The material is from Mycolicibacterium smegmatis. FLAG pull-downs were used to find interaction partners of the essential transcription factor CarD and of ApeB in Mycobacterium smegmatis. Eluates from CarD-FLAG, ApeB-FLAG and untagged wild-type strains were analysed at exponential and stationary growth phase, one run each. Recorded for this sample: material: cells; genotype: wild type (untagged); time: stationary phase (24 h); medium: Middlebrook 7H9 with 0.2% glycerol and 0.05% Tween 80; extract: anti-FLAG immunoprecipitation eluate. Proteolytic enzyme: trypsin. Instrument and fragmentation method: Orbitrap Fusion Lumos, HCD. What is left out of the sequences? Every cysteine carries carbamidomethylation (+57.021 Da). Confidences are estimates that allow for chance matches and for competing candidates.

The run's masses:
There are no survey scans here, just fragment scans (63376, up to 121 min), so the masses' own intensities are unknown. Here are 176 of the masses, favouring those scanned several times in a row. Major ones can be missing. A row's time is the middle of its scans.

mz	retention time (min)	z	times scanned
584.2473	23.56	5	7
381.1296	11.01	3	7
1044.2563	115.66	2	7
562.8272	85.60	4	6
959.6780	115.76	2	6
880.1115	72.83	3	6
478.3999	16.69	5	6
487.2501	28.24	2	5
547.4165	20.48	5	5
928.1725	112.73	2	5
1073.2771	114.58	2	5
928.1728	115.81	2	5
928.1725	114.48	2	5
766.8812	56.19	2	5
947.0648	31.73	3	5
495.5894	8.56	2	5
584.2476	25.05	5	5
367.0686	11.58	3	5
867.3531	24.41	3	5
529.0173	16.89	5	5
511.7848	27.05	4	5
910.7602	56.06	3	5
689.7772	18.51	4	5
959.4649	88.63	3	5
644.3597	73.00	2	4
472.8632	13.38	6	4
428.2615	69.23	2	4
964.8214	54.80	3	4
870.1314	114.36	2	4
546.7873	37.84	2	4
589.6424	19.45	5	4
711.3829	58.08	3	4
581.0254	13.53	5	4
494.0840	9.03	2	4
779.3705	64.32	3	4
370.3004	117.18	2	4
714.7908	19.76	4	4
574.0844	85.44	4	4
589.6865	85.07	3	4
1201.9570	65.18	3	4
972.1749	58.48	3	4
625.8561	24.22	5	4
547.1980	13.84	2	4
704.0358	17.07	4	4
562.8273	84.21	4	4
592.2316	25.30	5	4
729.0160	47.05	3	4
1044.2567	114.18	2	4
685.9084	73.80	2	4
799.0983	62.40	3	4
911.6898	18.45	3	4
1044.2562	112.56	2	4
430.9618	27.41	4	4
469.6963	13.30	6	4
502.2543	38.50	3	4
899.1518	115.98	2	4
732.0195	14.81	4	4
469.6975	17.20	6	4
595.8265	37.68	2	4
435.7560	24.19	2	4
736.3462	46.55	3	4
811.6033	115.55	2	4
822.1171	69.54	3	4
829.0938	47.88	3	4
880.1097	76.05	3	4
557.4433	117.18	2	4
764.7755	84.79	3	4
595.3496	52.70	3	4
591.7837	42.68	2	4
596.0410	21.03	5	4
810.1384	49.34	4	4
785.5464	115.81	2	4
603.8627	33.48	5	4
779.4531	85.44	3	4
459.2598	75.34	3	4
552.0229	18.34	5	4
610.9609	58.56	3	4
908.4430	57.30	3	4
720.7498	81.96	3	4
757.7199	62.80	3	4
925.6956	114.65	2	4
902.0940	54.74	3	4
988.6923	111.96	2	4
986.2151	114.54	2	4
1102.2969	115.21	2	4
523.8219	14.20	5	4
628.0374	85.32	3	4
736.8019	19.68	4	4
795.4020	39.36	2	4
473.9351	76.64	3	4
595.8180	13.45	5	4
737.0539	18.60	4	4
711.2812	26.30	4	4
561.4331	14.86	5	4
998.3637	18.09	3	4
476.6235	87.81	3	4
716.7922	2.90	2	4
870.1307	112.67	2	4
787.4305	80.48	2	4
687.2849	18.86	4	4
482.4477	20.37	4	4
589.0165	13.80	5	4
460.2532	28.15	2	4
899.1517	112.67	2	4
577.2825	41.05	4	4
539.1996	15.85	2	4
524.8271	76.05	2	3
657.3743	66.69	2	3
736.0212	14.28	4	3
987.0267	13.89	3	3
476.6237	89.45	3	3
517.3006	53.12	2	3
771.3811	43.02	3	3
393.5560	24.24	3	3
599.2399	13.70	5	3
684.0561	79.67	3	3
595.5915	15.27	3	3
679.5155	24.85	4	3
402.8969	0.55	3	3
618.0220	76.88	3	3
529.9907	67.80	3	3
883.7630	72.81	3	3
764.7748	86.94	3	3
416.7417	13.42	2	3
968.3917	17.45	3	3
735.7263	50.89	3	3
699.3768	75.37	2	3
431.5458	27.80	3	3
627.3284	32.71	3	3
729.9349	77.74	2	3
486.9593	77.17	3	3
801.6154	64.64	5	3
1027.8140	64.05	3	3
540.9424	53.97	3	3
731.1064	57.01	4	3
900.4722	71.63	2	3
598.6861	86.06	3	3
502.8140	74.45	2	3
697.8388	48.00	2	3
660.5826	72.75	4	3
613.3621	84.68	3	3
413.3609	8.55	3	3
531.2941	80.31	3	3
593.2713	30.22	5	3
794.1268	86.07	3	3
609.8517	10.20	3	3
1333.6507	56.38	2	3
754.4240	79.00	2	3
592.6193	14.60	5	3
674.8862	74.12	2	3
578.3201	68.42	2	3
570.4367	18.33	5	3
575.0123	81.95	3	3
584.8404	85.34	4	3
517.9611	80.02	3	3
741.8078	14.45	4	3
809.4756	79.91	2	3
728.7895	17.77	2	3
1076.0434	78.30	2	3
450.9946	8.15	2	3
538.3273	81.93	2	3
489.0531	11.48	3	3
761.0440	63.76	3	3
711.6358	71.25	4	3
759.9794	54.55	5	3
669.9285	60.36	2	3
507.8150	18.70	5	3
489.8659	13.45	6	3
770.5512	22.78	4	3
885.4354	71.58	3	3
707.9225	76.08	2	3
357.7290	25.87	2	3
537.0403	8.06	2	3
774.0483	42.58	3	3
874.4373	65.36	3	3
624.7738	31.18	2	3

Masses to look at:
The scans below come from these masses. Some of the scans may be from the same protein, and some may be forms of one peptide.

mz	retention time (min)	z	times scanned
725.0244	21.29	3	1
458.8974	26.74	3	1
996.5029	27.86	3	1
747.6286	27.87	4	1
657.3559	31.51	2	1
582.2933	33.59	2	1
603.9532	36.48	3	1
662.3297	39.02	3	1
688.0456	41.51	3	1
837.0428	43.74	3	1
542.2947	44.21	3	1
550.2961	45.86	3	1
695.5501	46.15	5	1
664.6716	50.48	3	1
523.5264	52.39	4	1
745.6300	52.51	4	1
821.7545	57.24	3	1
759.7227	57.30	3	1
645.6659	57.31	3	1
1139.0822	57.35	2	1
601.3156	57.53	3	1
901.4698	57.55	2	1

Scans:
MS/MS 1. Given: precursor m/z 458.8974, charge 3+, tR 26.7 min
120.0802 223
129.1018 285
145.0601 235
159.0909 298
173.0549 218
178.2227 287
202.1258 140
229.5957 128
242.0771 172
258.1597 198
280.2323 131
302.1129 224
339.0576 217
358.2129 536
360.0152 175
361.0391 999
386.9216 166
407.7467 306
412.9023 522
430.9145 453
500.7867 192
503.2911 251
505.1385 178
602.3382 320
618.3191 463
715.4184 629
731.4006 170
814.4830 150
Candidates:
- DGSDWVLNGQKR, fairly confident, 85%
From: Acyl-CoA dehydrogenase (MSMEG_3982, A0QZD1)
Labelled peaks:
120.0802 223 ?
129.1018 285 ?
145.0601 235 a2
159.0909 298 imm(W)
173.0549 218 b2
178.2227 287 ?
202.1258 140 ?
229.5957 128 ?
242.0771 172 b3-H2O
258.1597 198 ?
280.2323 131 ?
302.1129 224 ?
339.0576 217 ?
358.2129 536 y6++
360.0152 175 ?
361.0391 999 ?
386.9216 166 ?
407.7467 306 y7++
412.9023 522 ?
430.9145 453 ?
500.7867 192 y8++
503.2911 251 ?
505.1385 178 ?
602.3382 320 y5
618.3191 463 ?
715.4184 629 y6
731.4006 170 ?
814.4830 150 y7

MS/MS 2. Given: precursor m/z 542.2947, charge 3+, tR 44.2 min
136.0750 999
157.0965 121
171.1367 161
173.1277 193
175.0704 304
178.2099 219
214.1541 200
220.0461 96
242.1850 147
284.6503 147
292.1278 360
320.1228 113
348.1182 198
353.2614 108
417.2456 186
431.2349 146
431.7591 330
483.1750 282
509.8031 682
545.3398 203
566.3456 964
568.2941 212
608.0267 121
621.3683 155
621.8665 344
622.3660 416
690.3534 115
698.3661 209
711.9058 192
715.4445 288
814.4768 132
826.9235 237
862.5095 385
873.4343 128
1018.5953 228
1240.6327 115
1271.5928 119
Candidates:
- DSYQIGVFGLKGGVGK, fairly confident, 90%
From: CobQ/CobB/MinD/ParA nucleotide binding domain-containing protein (MSMEG_0067, A0QNJ7)
Labelled peaks:
136.0750 999 imm(Y)
157.0965 121 int(GV)
171.1367 161 ?
173.1277 193 ?
175.0704 304 a2
178.2099 219 ?
214.1541 200 ?
220.0461 96 ?
242.1850 147 int(LK)
284.6503 147 ?
292.1278 360 int(YQ)
320.1228 113 ?
348.1182 198 b3-H2O
353.2614 108 ?
417.2456 186 y5
431.2349 146 ?
431.7591 330 y9++
483.1750 282 ?
509.8031 682 y11++
545.3398 203 y6
566.3456 964 y12++
568.2941 212 ?
608.0267 121 ?
621.3683 155 ?
621.8665 344 y13-NH3++
622.3660 416 y13-NH3++ iso1
690.3534 115 ?
698.3661 209 ?
711.9058 192 y14++
715.4445 288 y8
814.4768 132 ?
826.9235 237 ?
862.5095 385 y9
873.4343 128 ?
1018.5953 228 y11
1240.6327 115 ?
1271.5928 119 ?

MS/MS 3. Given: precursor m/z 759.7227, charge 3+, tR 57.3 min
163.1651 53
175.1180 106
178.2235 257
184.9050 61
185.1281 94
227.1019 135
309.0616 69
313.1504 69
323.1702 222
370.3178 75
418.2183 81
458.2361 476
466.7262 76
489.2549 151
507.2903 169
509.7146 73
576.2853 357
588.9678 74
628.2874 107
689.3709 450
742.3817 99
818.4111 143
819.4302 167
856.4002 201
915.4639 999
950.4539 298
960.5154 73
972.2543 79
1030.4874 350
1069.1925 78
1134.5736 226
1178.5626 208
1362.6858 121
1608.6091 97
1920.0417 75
Candidates:
- LAPGPAPSQLSDIDPEISGAWR, confident, 99%
From: CobQ/CobB/MinD/ParA nucleotide binding domain-containing protein (MSMEG_0067, A0QNJ7)
Labelled peaks:
163.1651 53 ?
175.1180 106 y1
178.2235 257 ?
184.9050 61 ?
185.1281 94 b2
227.1019 135 int(PE)
309.0616 69 ?
313.1504 69 int(PSQ)
323.1702 222 int(APGP)
370.3178 75 ?
418.2183 81 ?
458.2361 476 y8++
466.7262 76 ?
489.2549 151 y4
507.2903 169 b6
509.7146 73 ?
576.2853 357 y5
588.9678 74 ?
628.2874 107 int(PSQLSD)
689.3709 450 y6
742.3817 99 ?
818.4111 143 y7
819.4302 167 b9
856.4002 201 ?
915.4639 999 y8
950.4539 298 ?
960.5154 73 ?
972.2543 79 ?
1030.4874 350 y9
1069.1925 78 ?
1134.5736 226 b12
1178.5626 208 ?
1362.6858 121 b14
1608.6091 97 ?
1920.0417 75 ?

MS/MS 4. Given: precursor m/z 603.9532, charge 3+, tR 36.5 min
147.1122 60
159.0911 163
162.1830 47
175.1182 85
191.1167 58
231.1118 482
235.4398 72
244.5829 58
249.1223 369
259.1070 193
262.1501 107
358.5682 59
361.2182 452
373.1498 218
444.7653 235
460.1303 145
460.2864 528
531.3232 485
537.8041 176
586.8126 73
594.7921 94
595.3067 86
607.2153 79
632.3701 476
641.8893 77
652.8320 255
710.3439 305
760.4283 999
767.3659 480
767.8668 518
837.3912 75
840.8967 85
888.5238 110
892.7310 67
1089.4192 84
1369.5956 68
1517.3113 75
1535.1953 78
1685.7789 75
Candidates:
- EFNDDDWKGATAVVSR, confident, 99%
From: CobQ/CobB/MinD/ParA nucleotide binding domain-containing protein (MSMEG_0067, A0QNJ7)
Labelled peaks:
147.1122 60 ?
159.0911 163 imm(W)
162.1830 47 ?
175.1182 85 y1
191.1167 58 ?
231.1118 482 ?
235.4398 72 ?
244.5829 58 ?
249.1223 369 a2
259.1070 193 b2-H2O
262.1501 107 y2
358.5682 59 ?
361.2182 452 y3
373.1498 218 b3-H2O
444.7653 235 y9++
460.1303 145 int(NDDD)
460.2864 528 y4
531.3232 485 y5
537.8041 176 y10++
586.8126 73 ?
594.7921 94 ?
595.3067 86 ?
607.2153 79 ?
632.3701 476 y6
641.8893 77 ?
652.8320 255 y12++
710.3439 305 y13++
760.4283 999 y8
767.3659 480 y14++
767.8668 518 y14++ iso1
837.3912 75 ?
840.8967 85 y15++
888.5238 110 y9
892.7310 67 ?
1089.4192 84 b9-H2O
1369.5956 68 ?
1517.3113 75 ?
1535.1953 78 ?
1685.7789 75 ?

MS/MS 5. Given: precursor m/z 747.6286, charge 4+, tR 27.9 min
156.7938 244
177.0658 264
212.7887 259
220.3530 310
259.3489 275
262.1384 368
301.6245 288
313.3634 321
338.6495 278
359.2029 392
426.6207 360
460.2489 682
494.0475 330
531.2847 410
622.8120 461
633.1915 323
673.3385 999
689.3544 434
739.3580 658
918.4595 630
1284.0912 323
Candidates:
- VPAGEKPPADAPSGAMPVAPTQTQSAATPSR, tentative, 60%
From: CobQ/CobB/MinD/ParA nucleotide binding domain-containing protein (MSMEG_0067, A0QNJ7), if the peptide is right
Labelled peaks:
156.7938 244 ?
177.0658 264 ?
212.7887 259 ?
220.3530 310 ?
259.3489 275 ?
262.1384 368 ?
301.6245 288 ?
313.3634 321 ?
338.6495 278 ?
359.2029 392 y3
426.6207 360 ?
460.2489 682 y4
494.0475 330 ?
531.2847 410 y5
622.8120 461 y12++
633.1915 323 ?
673.3385 999 b15++
689.3544 434 y7
739.3580 658 ?
918.4595 630 y9
1284.0912 323 ?

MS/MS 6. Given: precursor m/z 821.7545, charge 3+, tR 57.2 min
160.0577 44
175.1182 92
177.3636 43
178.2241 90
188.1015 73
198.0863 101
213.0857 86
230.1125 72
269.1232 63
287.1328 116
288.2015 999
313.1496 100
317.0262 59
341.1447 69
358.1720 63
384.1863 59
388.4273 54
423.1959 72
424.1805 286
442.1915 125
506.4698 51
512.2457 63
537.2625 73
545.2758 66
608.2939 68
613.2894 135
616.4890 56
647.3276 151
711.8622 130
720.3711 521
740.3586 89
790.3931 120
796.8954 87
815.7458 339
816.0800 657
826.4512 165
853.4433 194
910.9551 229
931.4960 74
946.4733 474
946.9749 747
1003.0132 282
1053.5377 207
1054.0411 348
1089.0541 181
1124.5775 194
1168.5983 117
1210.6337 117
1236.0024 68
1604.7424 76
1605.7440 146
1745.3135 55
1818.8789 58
Candidates:
- QSAATIADLLADQELSRYNDIR, confident, 99%
From: CobQ/CobB/MinD/ParA nucleotide binding domain-containing protein (MSMEG_0067, A0QNJ7)
Labelled peaks:
160.0577 44 ?
175.1182 92 y1
177.3636 43 ?
178.2241 90 ?
188.1015 73 a2
198.0863 101 b2-H2O
213.0857 86 ?
230.1125 72 int(SAA)
269.1232 63 b3-H2O
287.1328 116 b3
288.2015 999 y2
313.1496 100 ?
317.0262 59 ?
341.1447 69 b4-NH3
358.1720 63 b4
384.1863 59 ?
388.4273 54 ?
423.1959 72 ?
424.1805 286 ?
442.1915 125 b5-NH3
506.4698 51 ?
512.2457 63 ?
537.2625 73 ?
545.2758 66 ?
608.2939 68 ?
613.2894 135 ?
616.4890 56 ?
647.3276 151 y10++
711.8622 130 ?
720.3711 521 ?
740.3586 89 y12++
790.3931 120 ?
796.8954 87 y13++
815.7458 339 precursor-H2O+++
816.0800 657 precursor-NH3+++
826.4512 165 ?
853.4433 194 y14++
910.9551 229 y15++
931.4960 74 ?
946.4733 474 y16++
946.9749 747 y16++ iso1
1003.0132 282 y17++
1053.5377 207 y18++
1054.0411 348 y18++ iso1
1089.0541 181 y19++
1124.5775 194 y20++
1168.5983 117 ?
1210.6337 117 ?
1236.0024 68 ?
1604.7424 76 ?
1605.7440 146 ?
1745.3135 55 ?
1818.8789 58 ?

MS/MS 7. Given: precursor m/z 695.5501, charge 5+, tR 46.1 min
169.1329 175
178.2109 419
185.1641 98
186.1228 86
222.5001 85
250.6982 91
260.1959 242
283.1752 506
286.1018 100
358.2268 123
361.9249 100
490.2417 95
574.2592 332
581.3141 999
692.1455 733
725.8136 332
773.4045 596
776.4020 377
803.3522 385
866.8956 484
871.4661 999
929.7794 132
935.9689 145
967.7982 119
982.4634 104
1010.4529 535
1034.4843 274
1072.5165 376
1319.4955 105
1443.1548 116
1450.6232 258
Candidates:
- [Acetyl]-SADYDRLFHSSEPGKPVDDATITVDRDAILK, fairly confident, 90%
From: CobQ/CobB/MinD/ParA nucleotide binding domain-containing protein (MSMEG_0067, A0QNJ7)
Labelled peaks:
169.1329 175 ?
178.2109 419 ?
185.1641 98 ?
186.1228 86 int(GK)
222.5001 85 ?
250.6982 91 ?
260.1959 242 y2
283.1752 506 int(PGK)
286.1018 100 ?
358.2268 123 y6++
361.9249 100 ?
490.2417 95 ?
574.2592 332 b9++
581.3141 999 y16+++
692.1455 733 precursor-NH3^5
725.8136 332 b12++
773.4045 596 y14++
776.4020 377 y22+++
803.3522 385 ?
866.8956 484 b15++
871.4661 999 y16++
929.7794 132 ?
935.9689 145 ?
967.7982 119 ?
982.4634 104 a8
1010.4529 535 b8
1034.4843 274 b28+++
1072.5165 376 ?
1319.4955 105 ?
1443.1548 116 ?
1450.6232 258 b12

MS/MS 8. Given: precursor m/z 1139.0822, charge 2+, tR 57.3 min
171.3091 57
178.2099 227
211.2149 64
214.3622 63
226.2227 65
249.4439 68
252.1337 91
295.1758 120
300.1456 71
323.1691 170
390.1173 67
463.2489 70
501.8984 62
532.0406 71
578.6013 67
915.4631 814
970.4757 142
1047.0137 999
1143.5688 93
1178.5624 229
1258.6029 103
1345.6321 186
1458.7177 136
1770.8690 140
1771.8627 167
Candidates:
- LAPGPAPSQLSDIDPEISGAWR, fairly confident, 90%
From: CobQ/CobB/MinD/ParA nucleotide binding domain-containing protein (MSMEG_0067, A0QNJ7)
Labelled peaks:
171.3091 57 ?
178.2099 227 ?
211.2149 64 ?
214.3622 63 ?
226.2227 65 ?
249.4439 68 ?
252.1337 91 int(PGP)
295.1758 120 ?
300.1456 71 ?
323.1691 170 int(APGP)
390.1173 67 ?
463.2489 70 ?
501.8984 62 ?
532.0406 71 ?
578.6013 67 ?
915.4631 814 y8
970.4757 142 ?
1047.0137 999 y20++
1143.5688 93 y10
1178.5624 229 ?
1258.6029 103 y11
1345.6321 186 y12
1458.7177 136 y13
1770.8690 140 y16
1771.8627 167 b18-NH3

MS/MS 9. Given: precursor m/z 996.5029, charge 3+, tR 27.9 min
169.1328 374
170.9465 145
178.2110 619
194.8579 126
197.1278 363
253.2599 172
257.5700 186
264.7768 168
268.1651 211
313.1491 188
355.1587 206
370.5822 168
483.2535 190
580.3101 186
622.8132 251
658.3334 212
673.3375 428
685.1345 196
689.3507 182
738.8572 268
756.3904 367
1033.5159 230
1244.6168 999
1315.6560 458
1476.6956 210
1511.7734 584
Candidates:
- VPAGEKPPADAPSGAMPVAPTQTQSAATPSR, fairly confident, 90%
From: CobQ/CobB/MinD/ParA nucleotide binding domain-containing protein (MSMEG_0067, A0QNJ7)
Labelled peaks:
169.1328 374 a2
170.9465 145 ?
178.2110 619 ?
194.8579 126 ?
197.1278 363 b2
253.2599 172 ?
257.5700 186 ?
264.7768 168 ?
268.1651 211 b3
313.1491 188 int(APSG)
355.1587 206 int(PAGE)
370.5822 168 ?
483.2535 190 int(PAGEK)
580.3101 186 int(PAGEKP)
622.8132 251 y12++
658.3334 212 y13++
673.3375 428 b15++
685.1345 196 ?
689.3507 182 y7
738.8572 268 b16++
756.3904 367 y15++
1033.5159 230 b11
1244.6168 999 y12
1315.6560 458 y13
1476.6956 210 b16
1511.7734 584 y15

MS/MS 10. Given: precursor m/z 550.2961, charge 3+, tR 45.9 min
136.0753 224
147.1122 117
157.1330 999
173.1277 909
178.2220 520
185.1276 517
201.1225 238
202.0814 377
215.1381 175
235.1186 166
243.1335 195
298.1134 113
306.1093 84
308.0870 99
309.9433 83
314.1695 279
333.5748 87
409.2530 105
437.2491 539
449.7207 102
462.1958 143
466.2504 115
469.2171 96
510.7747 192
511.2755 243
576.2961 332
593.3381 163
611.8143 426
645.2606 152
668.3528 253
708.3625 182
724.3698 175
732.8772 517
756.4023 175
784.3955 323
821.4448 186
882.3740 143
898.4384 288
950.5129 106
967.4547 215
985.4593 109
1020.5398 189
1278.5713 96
Candidates:
- ALELAMAQIDKNFGK, confident, 99%
From: Protein RecA (recA, Q59560)
Labelled peaks:
136.0753 224 ?
147.1122 117 y1
157.1330 999 a2
173.1277 909 ?
178.2220 520 ?
185.1276 517 b2
201.1225 238 ?
202.0814 377 ?
215.1381 175 int(LE-CO)
235.1186 166 ?
243.1335 195 int(LE)
298.1134 113 ?
306.1093 84 ?
308.0870 99 ?
309.9433 83 ?
314.1695 279 b3
333.5748 87 ?
409.2530 105 ?
437.2491 539 ?
449.7207 102 ?
462.1958 143 ?
466.2504 115 y8-H2O++
469.2171 96 ?
510.7747 192 y9++
511.2755 243 y9++ iso1
576.2961 332 y10++
593.3381 163 y5
611.8143 426 y11++
645.2606 152 ?
668.3528 253 y12++
708.3625 182 y6
724.3698 175 y13-NH3++
732.8772 517 y13++
756.4023 175 ?
784.3955 323 ?
821.4448 186 y7
882.3740 143 ?
898.4384 288 ?
950.5129 106 ?
967.4547 215 ?
985.4593 109 ?
1020.5398 189 y9
1278.5713 96 ?

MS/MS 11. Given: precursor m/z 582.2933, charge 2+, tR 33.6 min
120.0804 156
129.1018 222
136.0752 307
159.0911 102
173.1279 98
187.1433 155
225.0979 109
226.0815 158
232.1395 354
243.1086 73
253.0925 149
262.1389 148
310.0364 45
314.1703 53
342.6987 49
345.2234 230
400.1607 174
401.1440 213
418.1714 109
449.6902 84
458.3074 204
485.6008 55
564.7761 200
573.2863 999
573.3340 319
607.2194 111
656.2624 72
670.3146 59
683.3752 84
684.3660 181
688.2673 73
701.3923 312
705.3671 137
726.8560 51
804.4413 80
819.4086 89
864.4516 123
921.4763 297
Candidates:
- QNGYQDLLGR, confident, 99%
From: CobQ/CobB/MinD/ParA nucleotide binding domain-containing protein (MSMEG_0067, A0QNJ7)
Labelled peaks:
120.0804 156 ?
129.1018 222 ?
136.0752 307 imm(Y)
159.0911 102 ?
173.1279 98 ?
187.1433 155 ?
225.0979 109 b2-H2O
226.0815 158 b2-NH3
232.1395 354 y2
243.1086 73 b2
253.0925 149 ?
262.1389 148 ?
310.0364 45 ?
314.1703 53 ?
342.6987 49 ?
345.2234 230 y3
400.1607 174 ?
401.1440 213 ?
418.1714 109 ?
449.6902 84 ?
458.3074 204 y4
485.6008 55 ?
564.7761 200 ?
573.2863 999 precursor-H2O++
573.3340 319 y5
607.2194 111 ?
656.2624 72 ?
670.3146 59 ?
683.3752 84 y6-H2O
684.3660 181 y6-NH3
688.2673 73 b6-H2O
701.3923 312 y6
705.3671 137 ?
726.8560 51 ?
804.4413 80 ?
819.4086 89 ?
864.4516 123 y7
921.4763 297 y8

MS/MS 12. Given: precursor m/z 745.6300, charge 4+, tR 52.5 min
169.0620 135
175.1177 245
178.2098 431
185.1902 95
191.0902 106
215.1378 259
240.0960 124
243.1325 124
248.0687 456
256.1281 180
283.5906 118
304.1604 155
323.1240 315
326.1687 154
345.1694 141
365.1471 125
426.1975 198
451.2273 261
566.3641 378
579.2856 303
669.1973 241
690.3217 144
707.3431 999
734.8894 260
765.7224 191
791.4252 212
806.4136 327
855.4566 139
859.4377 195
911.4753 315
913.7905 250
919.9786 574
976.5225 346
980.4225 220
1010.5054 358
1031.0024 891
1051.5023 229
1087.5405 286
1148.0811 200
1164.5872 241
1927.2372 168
Candidates:
- SCVVINHVTPGKPNVDVEDLVQQFER, fairly confident, 90%
From: CobQ/CobB/MinD/ParA nucleotide binding domain-containing protein (MSMEG_0067, A0QNJ7)
Labelled peaks:
169.0620 135 ?
175.1177 245 y1
178.2098 431 ?
185.1902 95 ?
191.0902 106 ?
215.1378 259 ?
240.0960 124 ?
243.1325 124 ?
248.0687 456 b2
256.1281 180 int(TPG)
283.5906 118 ?
304.1604 155 y2
323.1240 315 ?
326.1687 154 ?
345.1694 141 y5-H2O++
365.1471 125 ?
426.1975 198 int(PNVD)
451.2273 261 y3
566.3641 378 ?
579.2856 303 y4
669.1973 241 ?
690.3217 144 y5-NH3
707.3431 999 y5
734.8894 260 ?
765.7224 191 ?
791.4252 212 ?
806.4136 327 y6
855.4566 139 ?
859.4377 195 b16++
911.4753 315 y24+++
913.7905 250 ?
919.9786 574 ?
976.5225 346 ?
980.4225 220 ?
1010.5054 358 b9
1031.0024 891 b19++
1051.5023 229 ?
1087.5405 286 b20++
1148.0811 200 ?
1164.5872 241 b11
1927.2372 168 ?

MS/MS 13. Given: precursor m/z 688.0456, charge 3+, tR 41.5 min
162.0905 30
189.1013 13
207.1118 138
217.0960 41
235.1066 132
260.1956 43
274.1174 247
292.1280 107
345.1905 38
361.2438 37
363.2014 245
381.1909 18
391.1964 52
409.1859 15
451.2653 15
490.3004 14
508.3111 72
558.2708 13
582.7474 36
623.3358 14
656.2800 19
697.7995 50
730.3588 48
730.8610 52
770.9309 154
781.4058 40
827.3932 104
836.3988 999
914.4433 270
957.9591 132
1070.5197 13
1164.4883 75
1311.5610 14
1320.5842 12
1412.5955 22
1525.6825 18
Candidates:
- FGGFIPGIRPGKPTADYLR, tentative, 60%
From: Protein translocase subunit SecY (secY, I7F8N2), if the peptide is right
Labelled peaks:
162.0905 30 ?
189.1013 13 ?
207.1118 138 ?
217.0960 41 ?
235.1066 132 ?
260.1956 43 ?
274.1174 247 ?
292.1280 107 ?
345.1905 38 ?
361.2438 37 ?
363.2014 245 ?
381.1909 18 a4
391.1964 52 ?
409.1859 15 b4
451.2653 15 y3
490.3004 14 ?
508.3111 72 ?
558.2708 13 ?
582.7474 36 ?
623.3358 14 ?
656.2800 19 ?
697.7995 50 ?
730.3588 48 ?
730.8610 52 ?
770.9309 154 y14++
781.4058 40 ?
827.3932 104 ?
836.3988 999 ?
914.4433 270 ?
957.9591 132 ?
1070.5197 13 ?
1164.4883 75 ?
1311.5610 14 ?
1320.5842 12 ?
1412.5955 22 ?
1525.6825 18 ?

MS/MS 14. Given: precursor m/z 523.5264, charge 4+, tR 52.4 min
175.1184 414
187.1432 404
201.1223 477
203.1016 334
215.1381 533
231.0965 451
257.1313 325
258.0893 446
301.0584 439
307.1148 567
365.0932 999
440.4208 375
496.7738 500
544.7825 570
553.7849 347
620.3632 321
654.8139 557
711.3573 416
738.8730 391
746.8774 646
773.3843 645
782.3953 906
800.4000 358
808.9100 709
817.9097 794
Candidates:
- ITELAAALSDDFDRLERR, fairly confident, 90%
From: CobQ/CobB/MinD/ParA nucleotide binding domain-containing protein (MSMEG_0067, A0QNJ7)
Labelled peaks:
175.1184 414 y1
187.1432 404 a2
201.1223 477 int(LS)
203.1016 334 int(TE-CO)
215.1381 533 b2
231.0965 451 int(TE)
257.1313 325 ?
258.0893 446 ?
301.0584 439 ?
307.1148 567 ?
365.0932 999 ?
440.4208 375 ?
496.7738 500 ?
544.7825 570 y8-H2O++
553.7849 347 y8++
620.3632 321 ?
654.8139 557 y10++
711.3573 416 y11++
738.8730 391 ?
746.8774 646 y12++
773.3843 645 y13-H2O++
782.3953 906 y13++
800.4000 358 ?
808.9100 709 y14-H2O++
817.9097 794 y14++

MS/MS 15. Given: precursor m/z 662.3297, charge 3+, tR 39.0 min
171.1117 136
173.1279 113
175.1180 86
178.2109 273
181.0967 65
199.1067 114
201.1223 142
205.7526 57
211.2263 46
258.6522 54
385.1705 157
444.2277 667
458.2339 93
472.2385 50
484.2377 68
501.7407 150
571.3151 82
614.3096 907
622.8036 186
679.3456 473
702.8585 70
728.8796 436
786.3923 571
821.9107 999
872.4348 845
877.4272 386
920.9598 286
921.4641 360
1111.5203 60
Candidates:
- GSPTADVILEDCRIPGER, confident, 99%
From: Acyl-CoA dehydrogenase (MSMEG_3982, A0QZD1)
Labelled peaks:
171.1117 136 int(PT-CO)
173.1279 113 ?
175.1180 86 y1
178.2109 273 ?
181.0967 65 y3++
199.1067 114 int(PT)
201.1223 142 ?
205.7526 57 ?
211.2263 46 ?
258.6522 54 ?
385.1705 157 int(PTAD)
444.2277 667 y7++
458.2339 93 y4
472.2385 50 ?
484.2377 68 int(PTADV)
501.7407 150 y8++
571.3151 82 y5
614.3096 907 y16+++
622.8036 186 y10++
679.3456 473 y11++
702.8585 70 ?
728.8796 436 y12++
786.3923 571 y13++
821.9107 999 y14++
872.4348 845 y15++
877.4272 386 ?
920.9598 286 y16++
921.4641 360 y16++ iso1
1111.5203 60 ?

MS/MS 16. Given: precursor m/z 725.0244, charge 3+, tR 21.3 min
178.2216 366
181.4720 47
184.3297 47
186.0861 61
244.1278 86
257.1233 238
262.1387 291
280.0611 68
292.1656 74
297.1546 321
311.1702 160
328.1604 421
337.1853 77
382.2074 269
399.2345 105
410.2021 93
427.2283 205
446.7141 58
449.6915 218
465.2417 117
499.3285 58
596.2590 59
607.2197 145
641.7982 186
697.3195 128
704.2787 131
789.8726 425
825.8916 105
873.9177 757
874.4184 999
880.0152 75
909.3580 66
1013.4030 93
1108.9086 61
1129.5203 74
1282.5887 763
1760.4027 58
Candidates:
- AGQAVPAPAQPGPTSAASMGNHR, tentative, 60%
From: CobQ/CobB/MinD/ParA nucleotide binding domain-containing protein (MSMEG_0067, A0QNJ7), if the peptide is right
Labelled peaks:
178.2216 366 ?
181.4720 47 ?
184.3297 47 ?
186.0861 61 int(GQ)
244.1278 86 ?
257.1233 238 b3
262.1387 291 ?
280.0611 68 ?
292.1656 74 ?
297.1546 321 int(PAQ)
311.1702 160 ?
328.1604 421 b4
337.1853 77 int(PAPA)
382.2074 269 ?
399.2345 105 a5
410.2021 93 b5-NH3
427.2283 205 b5
446.7141 58 ?
449.6915 218 ?
465.2417 117 int(PAPAQ)
499.3285 58 ?
596.2590 59 ?
607.2197 145 ?
641.7982 186 y13++
697.3195 128 y14-NH3++
704.2787 131 ?
789.8726 425 y16++
825.8916 105 ?
873.9177 757 y18++
874.4184 999 y18++ iso1
880.0152 75 ?
909.3580 66 ?
1013.4030 93 ?
1108.9086 61 ?
1129.5203 74 ?
1282.5887 763 y13
1760.4027 58 ?

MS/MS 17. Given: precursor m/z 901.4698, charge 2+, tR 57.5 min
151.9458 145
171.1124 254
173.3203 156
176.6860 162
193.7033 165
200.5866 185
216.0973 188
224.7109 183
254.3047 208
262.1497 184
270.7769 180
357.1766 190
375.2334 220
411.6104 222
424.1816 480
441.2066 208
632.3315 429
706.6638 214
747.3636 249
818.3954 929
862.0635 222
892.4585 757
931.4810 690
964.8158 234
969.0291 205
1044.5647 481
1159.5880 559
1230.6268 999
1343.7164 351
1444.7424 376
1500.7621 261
Candidates:
- QSAATIADLLADQELSR, confident, 99%
From: CobQ/CobB/MinD/ParA nucleotide binding domain-containing protein (MSMEG_0067, A0QNJ7)
Labelled peaks:
151.9458 145 ?
171.1124 254 ?
173.3203 156 ?
176.6860 162 ?
193.7033 165 ?
200.5866 185 ?
216.0973 188 b2
224.7109 183 ?
254.3047 208 ?
262.1497 184 y2
270.7769 180 ?
357.1766 190 ?
375.2334 220 y3
411.6104 222 ?
424.1816 480 ?
441.2066 208 b5-H2O
632.3315 429 y5
706.6638 214 ?
747.3636 249 y6
818.3954 929 y7
862.0635 222 ?
892.4585 757 precursor-H2O++
931.4810 690 y8
964.8158 234 ?
969.0291 205 ?
1044.5647 481 y9
1159.5880 559 y10
1230.6268 999 y11
1343.7164 351 y12
1444.7424 376 ?
1500.7621 261 ?

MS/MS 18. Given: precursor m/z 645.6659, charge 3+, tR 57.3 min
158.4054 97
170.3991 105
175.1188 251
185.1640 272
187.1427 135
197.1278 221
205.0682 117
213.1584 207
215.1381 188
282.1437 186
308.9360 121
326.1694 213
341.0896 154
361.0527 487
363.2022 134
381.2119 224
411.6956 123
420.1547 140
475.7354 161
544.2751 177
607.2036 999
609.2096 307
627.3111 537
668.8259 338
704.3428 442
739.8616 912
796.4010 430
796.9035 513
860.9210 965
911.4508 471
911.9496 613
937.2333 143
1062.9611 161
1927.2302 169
Against scan 14, this peptide measures about 156.10 Da lighter. Shared peaks include that scan's b2 and y1. Moved by the same mass, divided by the ion's charge: that scan's y8++ to 475.7354 (y7++ here), y12++ to 668.8259 (y11++ here), y13++ to 704.3428 (y12++ here), y14++ to 739.8616 (y13++ here).
Candidates:
- ITELAAALSDDFDRLER, confident, 99%
From: CobQ/CobB/MinD/ParA nucleotide binding domain-containing protein (MSMEG_0067, A0QNJ7)
Labelled peaks:
158.4054 97 ?
170.3991 105 ?
175.1188 251 y1
185.1640 272 ?
187.1427 135 a2
197.1278 221 b2-H2O
205.0682 117 ?
213.1584 207 ?
215.1381 188 b2
282.1437 186 ?
308.9360 121 ?
326.1694 213 b3-H2O
341.0896 154 ?
361.0527 487 ?
363.2022 134 ?
381.2119 224 ?
411.6956 123 ?
420.1547 140 ?
475.7354 161 y7++
544.2751 177 ?
607.2036 999 ?
609.2096 307 ?
627.3111 537 ?
668.8259 338 y11++
704.3428 442 y12++
739.8616 912 y13++
796.4010 430 y14++
796.9035 513 y14++ iso1
860.9210 965 y15++
911.4508 471 y16++
911.9496 613 y16++ iso1
937.2333 143 ?
1062.9611 161 ?
1927.2302 169 ?

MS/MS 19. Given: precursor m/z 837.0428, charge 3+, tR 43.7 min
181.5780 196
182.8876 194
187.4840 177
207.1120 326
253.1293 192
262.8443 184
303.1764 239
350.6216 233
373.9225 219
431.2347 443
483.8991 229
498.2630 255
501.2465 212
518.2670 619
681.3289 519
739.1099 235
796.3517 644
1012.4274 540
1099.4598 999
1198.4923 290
Candidates:
- AYTSMNSSNLEVLSSEDYSGAQR, fairly confident, 90%
From: CobQ/CobB/MinD/ParA nucleotide binding domain-containing protein (MSMEG_0067, A0QNJ7)
Labelled peaks:
181.5780 196 ?
182.8876 194 ?
187.4840 177 ?
207.1120 326 a2
253.1293 192 ?
262.8443 184 ?
303.1764 239 y2
350.6216 233 ?
373.9225 219 ?
431.2347 443 y4
483.8991 229 ?
498.2630 255 ?
501.2465 212 ?
518.2670 619 y5
681.3289 519 y6
739.1099 235 ?
796.3517 644 y7
1012.4274 540 y9
1099.4598 999 y10
1198.4923 290 b11

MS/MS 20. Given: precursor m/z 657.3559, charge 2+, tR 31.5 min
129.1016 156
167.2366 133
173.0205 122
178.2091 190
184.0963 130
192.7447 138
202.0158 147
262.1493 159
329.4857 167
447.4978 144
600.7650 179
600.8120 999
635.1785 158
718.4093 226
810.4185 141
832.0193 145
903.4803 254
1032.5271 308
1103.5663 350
Candidates:
- IPAEGQTILESR, confident, 99%
From: Protein translocase subunit SecY (secY, I7F8N2)
Labelled peaks:
129.1016 156 ?
167.2366 133 ?
173.0205 122 ?
178.2091 190 ?
184.0963 130 ?
192.7447 138 ?
202.0158 147 ?
262.1493 159 y2
329.4857 167 ?
447.4978 144 ?
600.7650 179 ?
600.8120 999 y11++
635.1785 158 ?
718.4093 226 y6
810.4185 141 ?
832.0193 145 ?
903.4803 254 y8
1032.5271 308 y9
1103.5663 350 y10

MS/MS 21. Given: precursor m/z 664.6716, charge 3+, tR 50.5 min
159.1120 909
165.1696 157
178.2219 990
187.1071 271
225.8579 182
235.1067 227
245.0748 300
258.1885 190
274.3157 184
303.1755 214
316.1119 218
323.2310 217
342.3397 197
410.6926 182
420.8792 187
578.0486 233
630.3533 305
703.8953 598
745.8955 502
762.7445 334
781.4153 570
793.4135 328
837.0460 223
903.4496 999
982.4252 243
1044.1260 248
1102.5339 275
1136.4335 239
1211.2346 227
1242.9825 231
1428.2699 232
Candidates:
- SVDEALEQAQKYAEVVGR, fairly confident, 90%
From: Substrate binding protein (MSMEG_5574, A0R3S1)
Labelled peaks:
159.1120 909 a2
165.1696 157 ?
178.2219 990 ?
187.1071 271 b2
225.8579 182 ?
235.1067 227 ?
245.0748 300 ?
258.1885 190 ?
274.3157 184 ?
303.1755 214 ?
316.1119 218 int(DEA)
323.2310 217 ?
342.3397 197 ?
410.6926 182 ?
420.8792 187 ?
578.0486 233 ?
630.3533 305 y6
703.8953 598 ?
745.8955 502 y13++
762.7445 334 ?
781.4153 570 y14++
793.4135 328 y7
837.0460 223 ?
903.4496 999 y16++
982.4252 243 ?
1044.1260 248 ?
1102.5339 275 ?
1136.4335 239 ?
1211.2346 227 ?
1242.9825 231 ?
1428.2699 232 ?

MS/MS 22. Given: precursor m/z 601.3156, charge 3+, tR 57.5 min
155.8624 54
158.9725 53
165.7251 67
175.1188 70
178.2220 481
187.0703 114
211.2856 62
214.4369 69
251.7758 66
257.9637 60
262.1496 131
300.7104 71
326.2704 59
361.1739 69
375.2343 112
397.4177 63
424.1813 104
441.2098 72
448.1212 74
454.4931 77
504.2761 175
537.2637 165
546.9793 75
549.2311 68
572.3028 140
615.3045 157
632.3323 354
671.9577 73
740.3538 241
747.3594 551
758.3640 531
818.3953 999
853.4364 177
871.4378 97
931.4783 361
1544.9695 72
The same neutral mass as scan 17, in a different charge state and at about the same time. The peaks in common include that scan's y2, y3, y5, y6, y7 and y8.
Candidates:
- QSAATIADLLADQELSR, confident, 99%
From: CobQ/CobB/MinD/ParA nucleotide binding domain-containing protein (MSMEG_0067, A0QNJ7)
Labelled peaks:
155.8624 54 ?
158.9725 53 ?
165.7251 67 ?
175.1188 70 y1
178.2220 481 ?
187.0703 114 int(AD)
211.2856 62 ?
214.4369 69 ?
251.7758 66 ?
257.9637 60 ?
262.1496 131 y2
300.7104 71 ?
326.2704 59 ?
361.1739 69 ?
375.2343 112 y3
397.4177 63 ?
424.1813 104 ?
441.2098 72 b5-H2O
448.1212 74 ?
454.4931 77 ?
504.2761 175 y4
537.2637 165 ?
546.9793 75 ?
549.2311 68 ?
572.3028 140 b6
615.3045 157 y5-NH3
632.3323 354 y5
671.9577 73 ?
740.3538 241 b8-H2O
747.3594 551 y6
758.3640 531 b8
818.3953 999 y7
853.4364 177 b9-H2O
871.4378 97 ?
931.4783 361 y8
1544.9695 72 ?

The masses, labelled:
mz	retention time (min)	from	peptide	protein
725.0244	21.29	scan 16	AGQAVPAPAQPGPTSAASMGNHR (uncertain)	CobQ/CobB/MinD/ParA nucleotide binding domain-containing protein (A0QNJ7), if the peptide is right
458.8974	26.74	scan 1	DGSDWVLNGQKR	Acyl-CoA dehydrogenase (A0QZD1)
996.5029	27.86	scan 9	VPAGEKPPADAPSGAMPVAPTQTQSAATPSR	CobQ/CobB/MinD/ParA nucleotide binding domain-containing protein (A0QNJ7)
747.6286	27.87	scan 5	VPAGEKPPADAPSGAMPVAPTQTQSAATPSR (uncertain)	CobQ/CobB/MinD/ParA nucleotide binding domain-containing protein (A0QNJ7), if the peptide is right
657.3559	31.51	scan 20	IPAEGQTILESR	secY
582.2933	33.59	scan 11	QNGYQDLLGR	CobQ/CobB/MinD/ParA nucleotide binding domain-containing protein (A0QNJ7)
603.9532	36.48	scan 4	EFNDDDWKGATAVVSR	CobQ/CobB/MinD/ParA nucleotide binding domain-containing protein (A0QNJ7)
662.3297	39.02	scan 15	GSPTADVILEDCRIPGER	Acyl-CoA dehydrogenase (A0QZD1)
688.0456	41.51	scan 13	FGGFIPGIRPGKPTADYLR (uncertain)	secY, if the peptide is right
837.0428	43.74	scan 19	AYTSMNSSNLEVLSSEDYSGAQR	CobQ/CobB/MinD/ParA nucleotide binding domain-containing protein (A0QNJ7)
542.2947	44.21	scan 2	DSYQIGVFGLKGGVGK	CobQ/CobB/MinD/ParA nucleotide binding domain-containing protein (A0QNJ7)
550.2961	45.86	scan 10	ALELAMAQIDKNFGK	recA
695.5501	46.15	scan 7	[Acetyl]-SADYDRLFHSSEPGKPVDDATITVDRDAILK	CobQ/CobB/MinD/ParA nucleotide binding domain-containing protein (A0QNJ7)
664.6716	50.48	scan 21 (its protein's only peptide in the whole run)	SVDEALEQAQKYAEVVGR	Substrate binding protein (A0R3S1) (rests on one peptide)
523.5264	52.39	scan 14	ITELAAALSDDFDRLERR	CobQ/CobB/MinD/ParA nucleotide binding domain-containing protein (A0QNJ7)
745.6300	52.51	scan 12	SCVVINHVTPGKPNVDVEDLVQQFER	CobQ/CobB/MinD/ParA nucleotide binding domain-containing protein (A0QNJ7)
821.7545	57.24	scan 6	QSAATIADLLADQELSRYNDIR	CobQ/CobB/MinD/ParA nucleotide binding domain-containing protein (A0QNJ7)
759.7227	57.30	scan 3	LAPGPAPSQLSDIDPEISGAWR	CobQ/CobB/MinD/ParA nucleotide binding domain-containing protein (A0QNJ7)
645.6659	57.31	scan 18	ITELAAALSDDFDRLER	CobQ/CobB/MinD/ParA nucleotide binding domain-containing protein (A0QNJ7)
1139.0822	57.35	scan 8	LAPGPAPSQLSDIDPEISGAWR	CobQ/CobB/MinD/ParA nucleotide binding domain-containing protein (A0QNJ7)
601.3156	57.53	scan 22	QSAATIADLLADQELSR	CobQ/CobB/MinD/ParA nucleotide binding domain-containing protein (A0QNJ7)
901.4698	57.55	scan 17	QSAATIADLLADQELSR	CobQ/CobB/MinD/ParA nucleotide binding domain-containing protein (A0QNJ7)

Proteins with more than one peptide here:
- Scans 1 and 15: 2 peptides of Acyl-CoA dehydrogenase (MSMEG_3982, A0QZD1). These scans cover residues 139-150 and 198-215 of its 377 residues.
- Scans 2, 3, 4, 6, 7, 8, 9, 11, 12, 14, 17, 18, 19 and 22: 12 peptides of CobQ/CobB/MinD/ParA nucleotide binding domain-containing protein (MSMEG_0067, A0QNJ7). These scans cover residues 2-32, 40-70, 123-144, 223-238, 276-336, 387-422 and 457-474 of its 474 residues. Scans 5 and 16 may belong here too.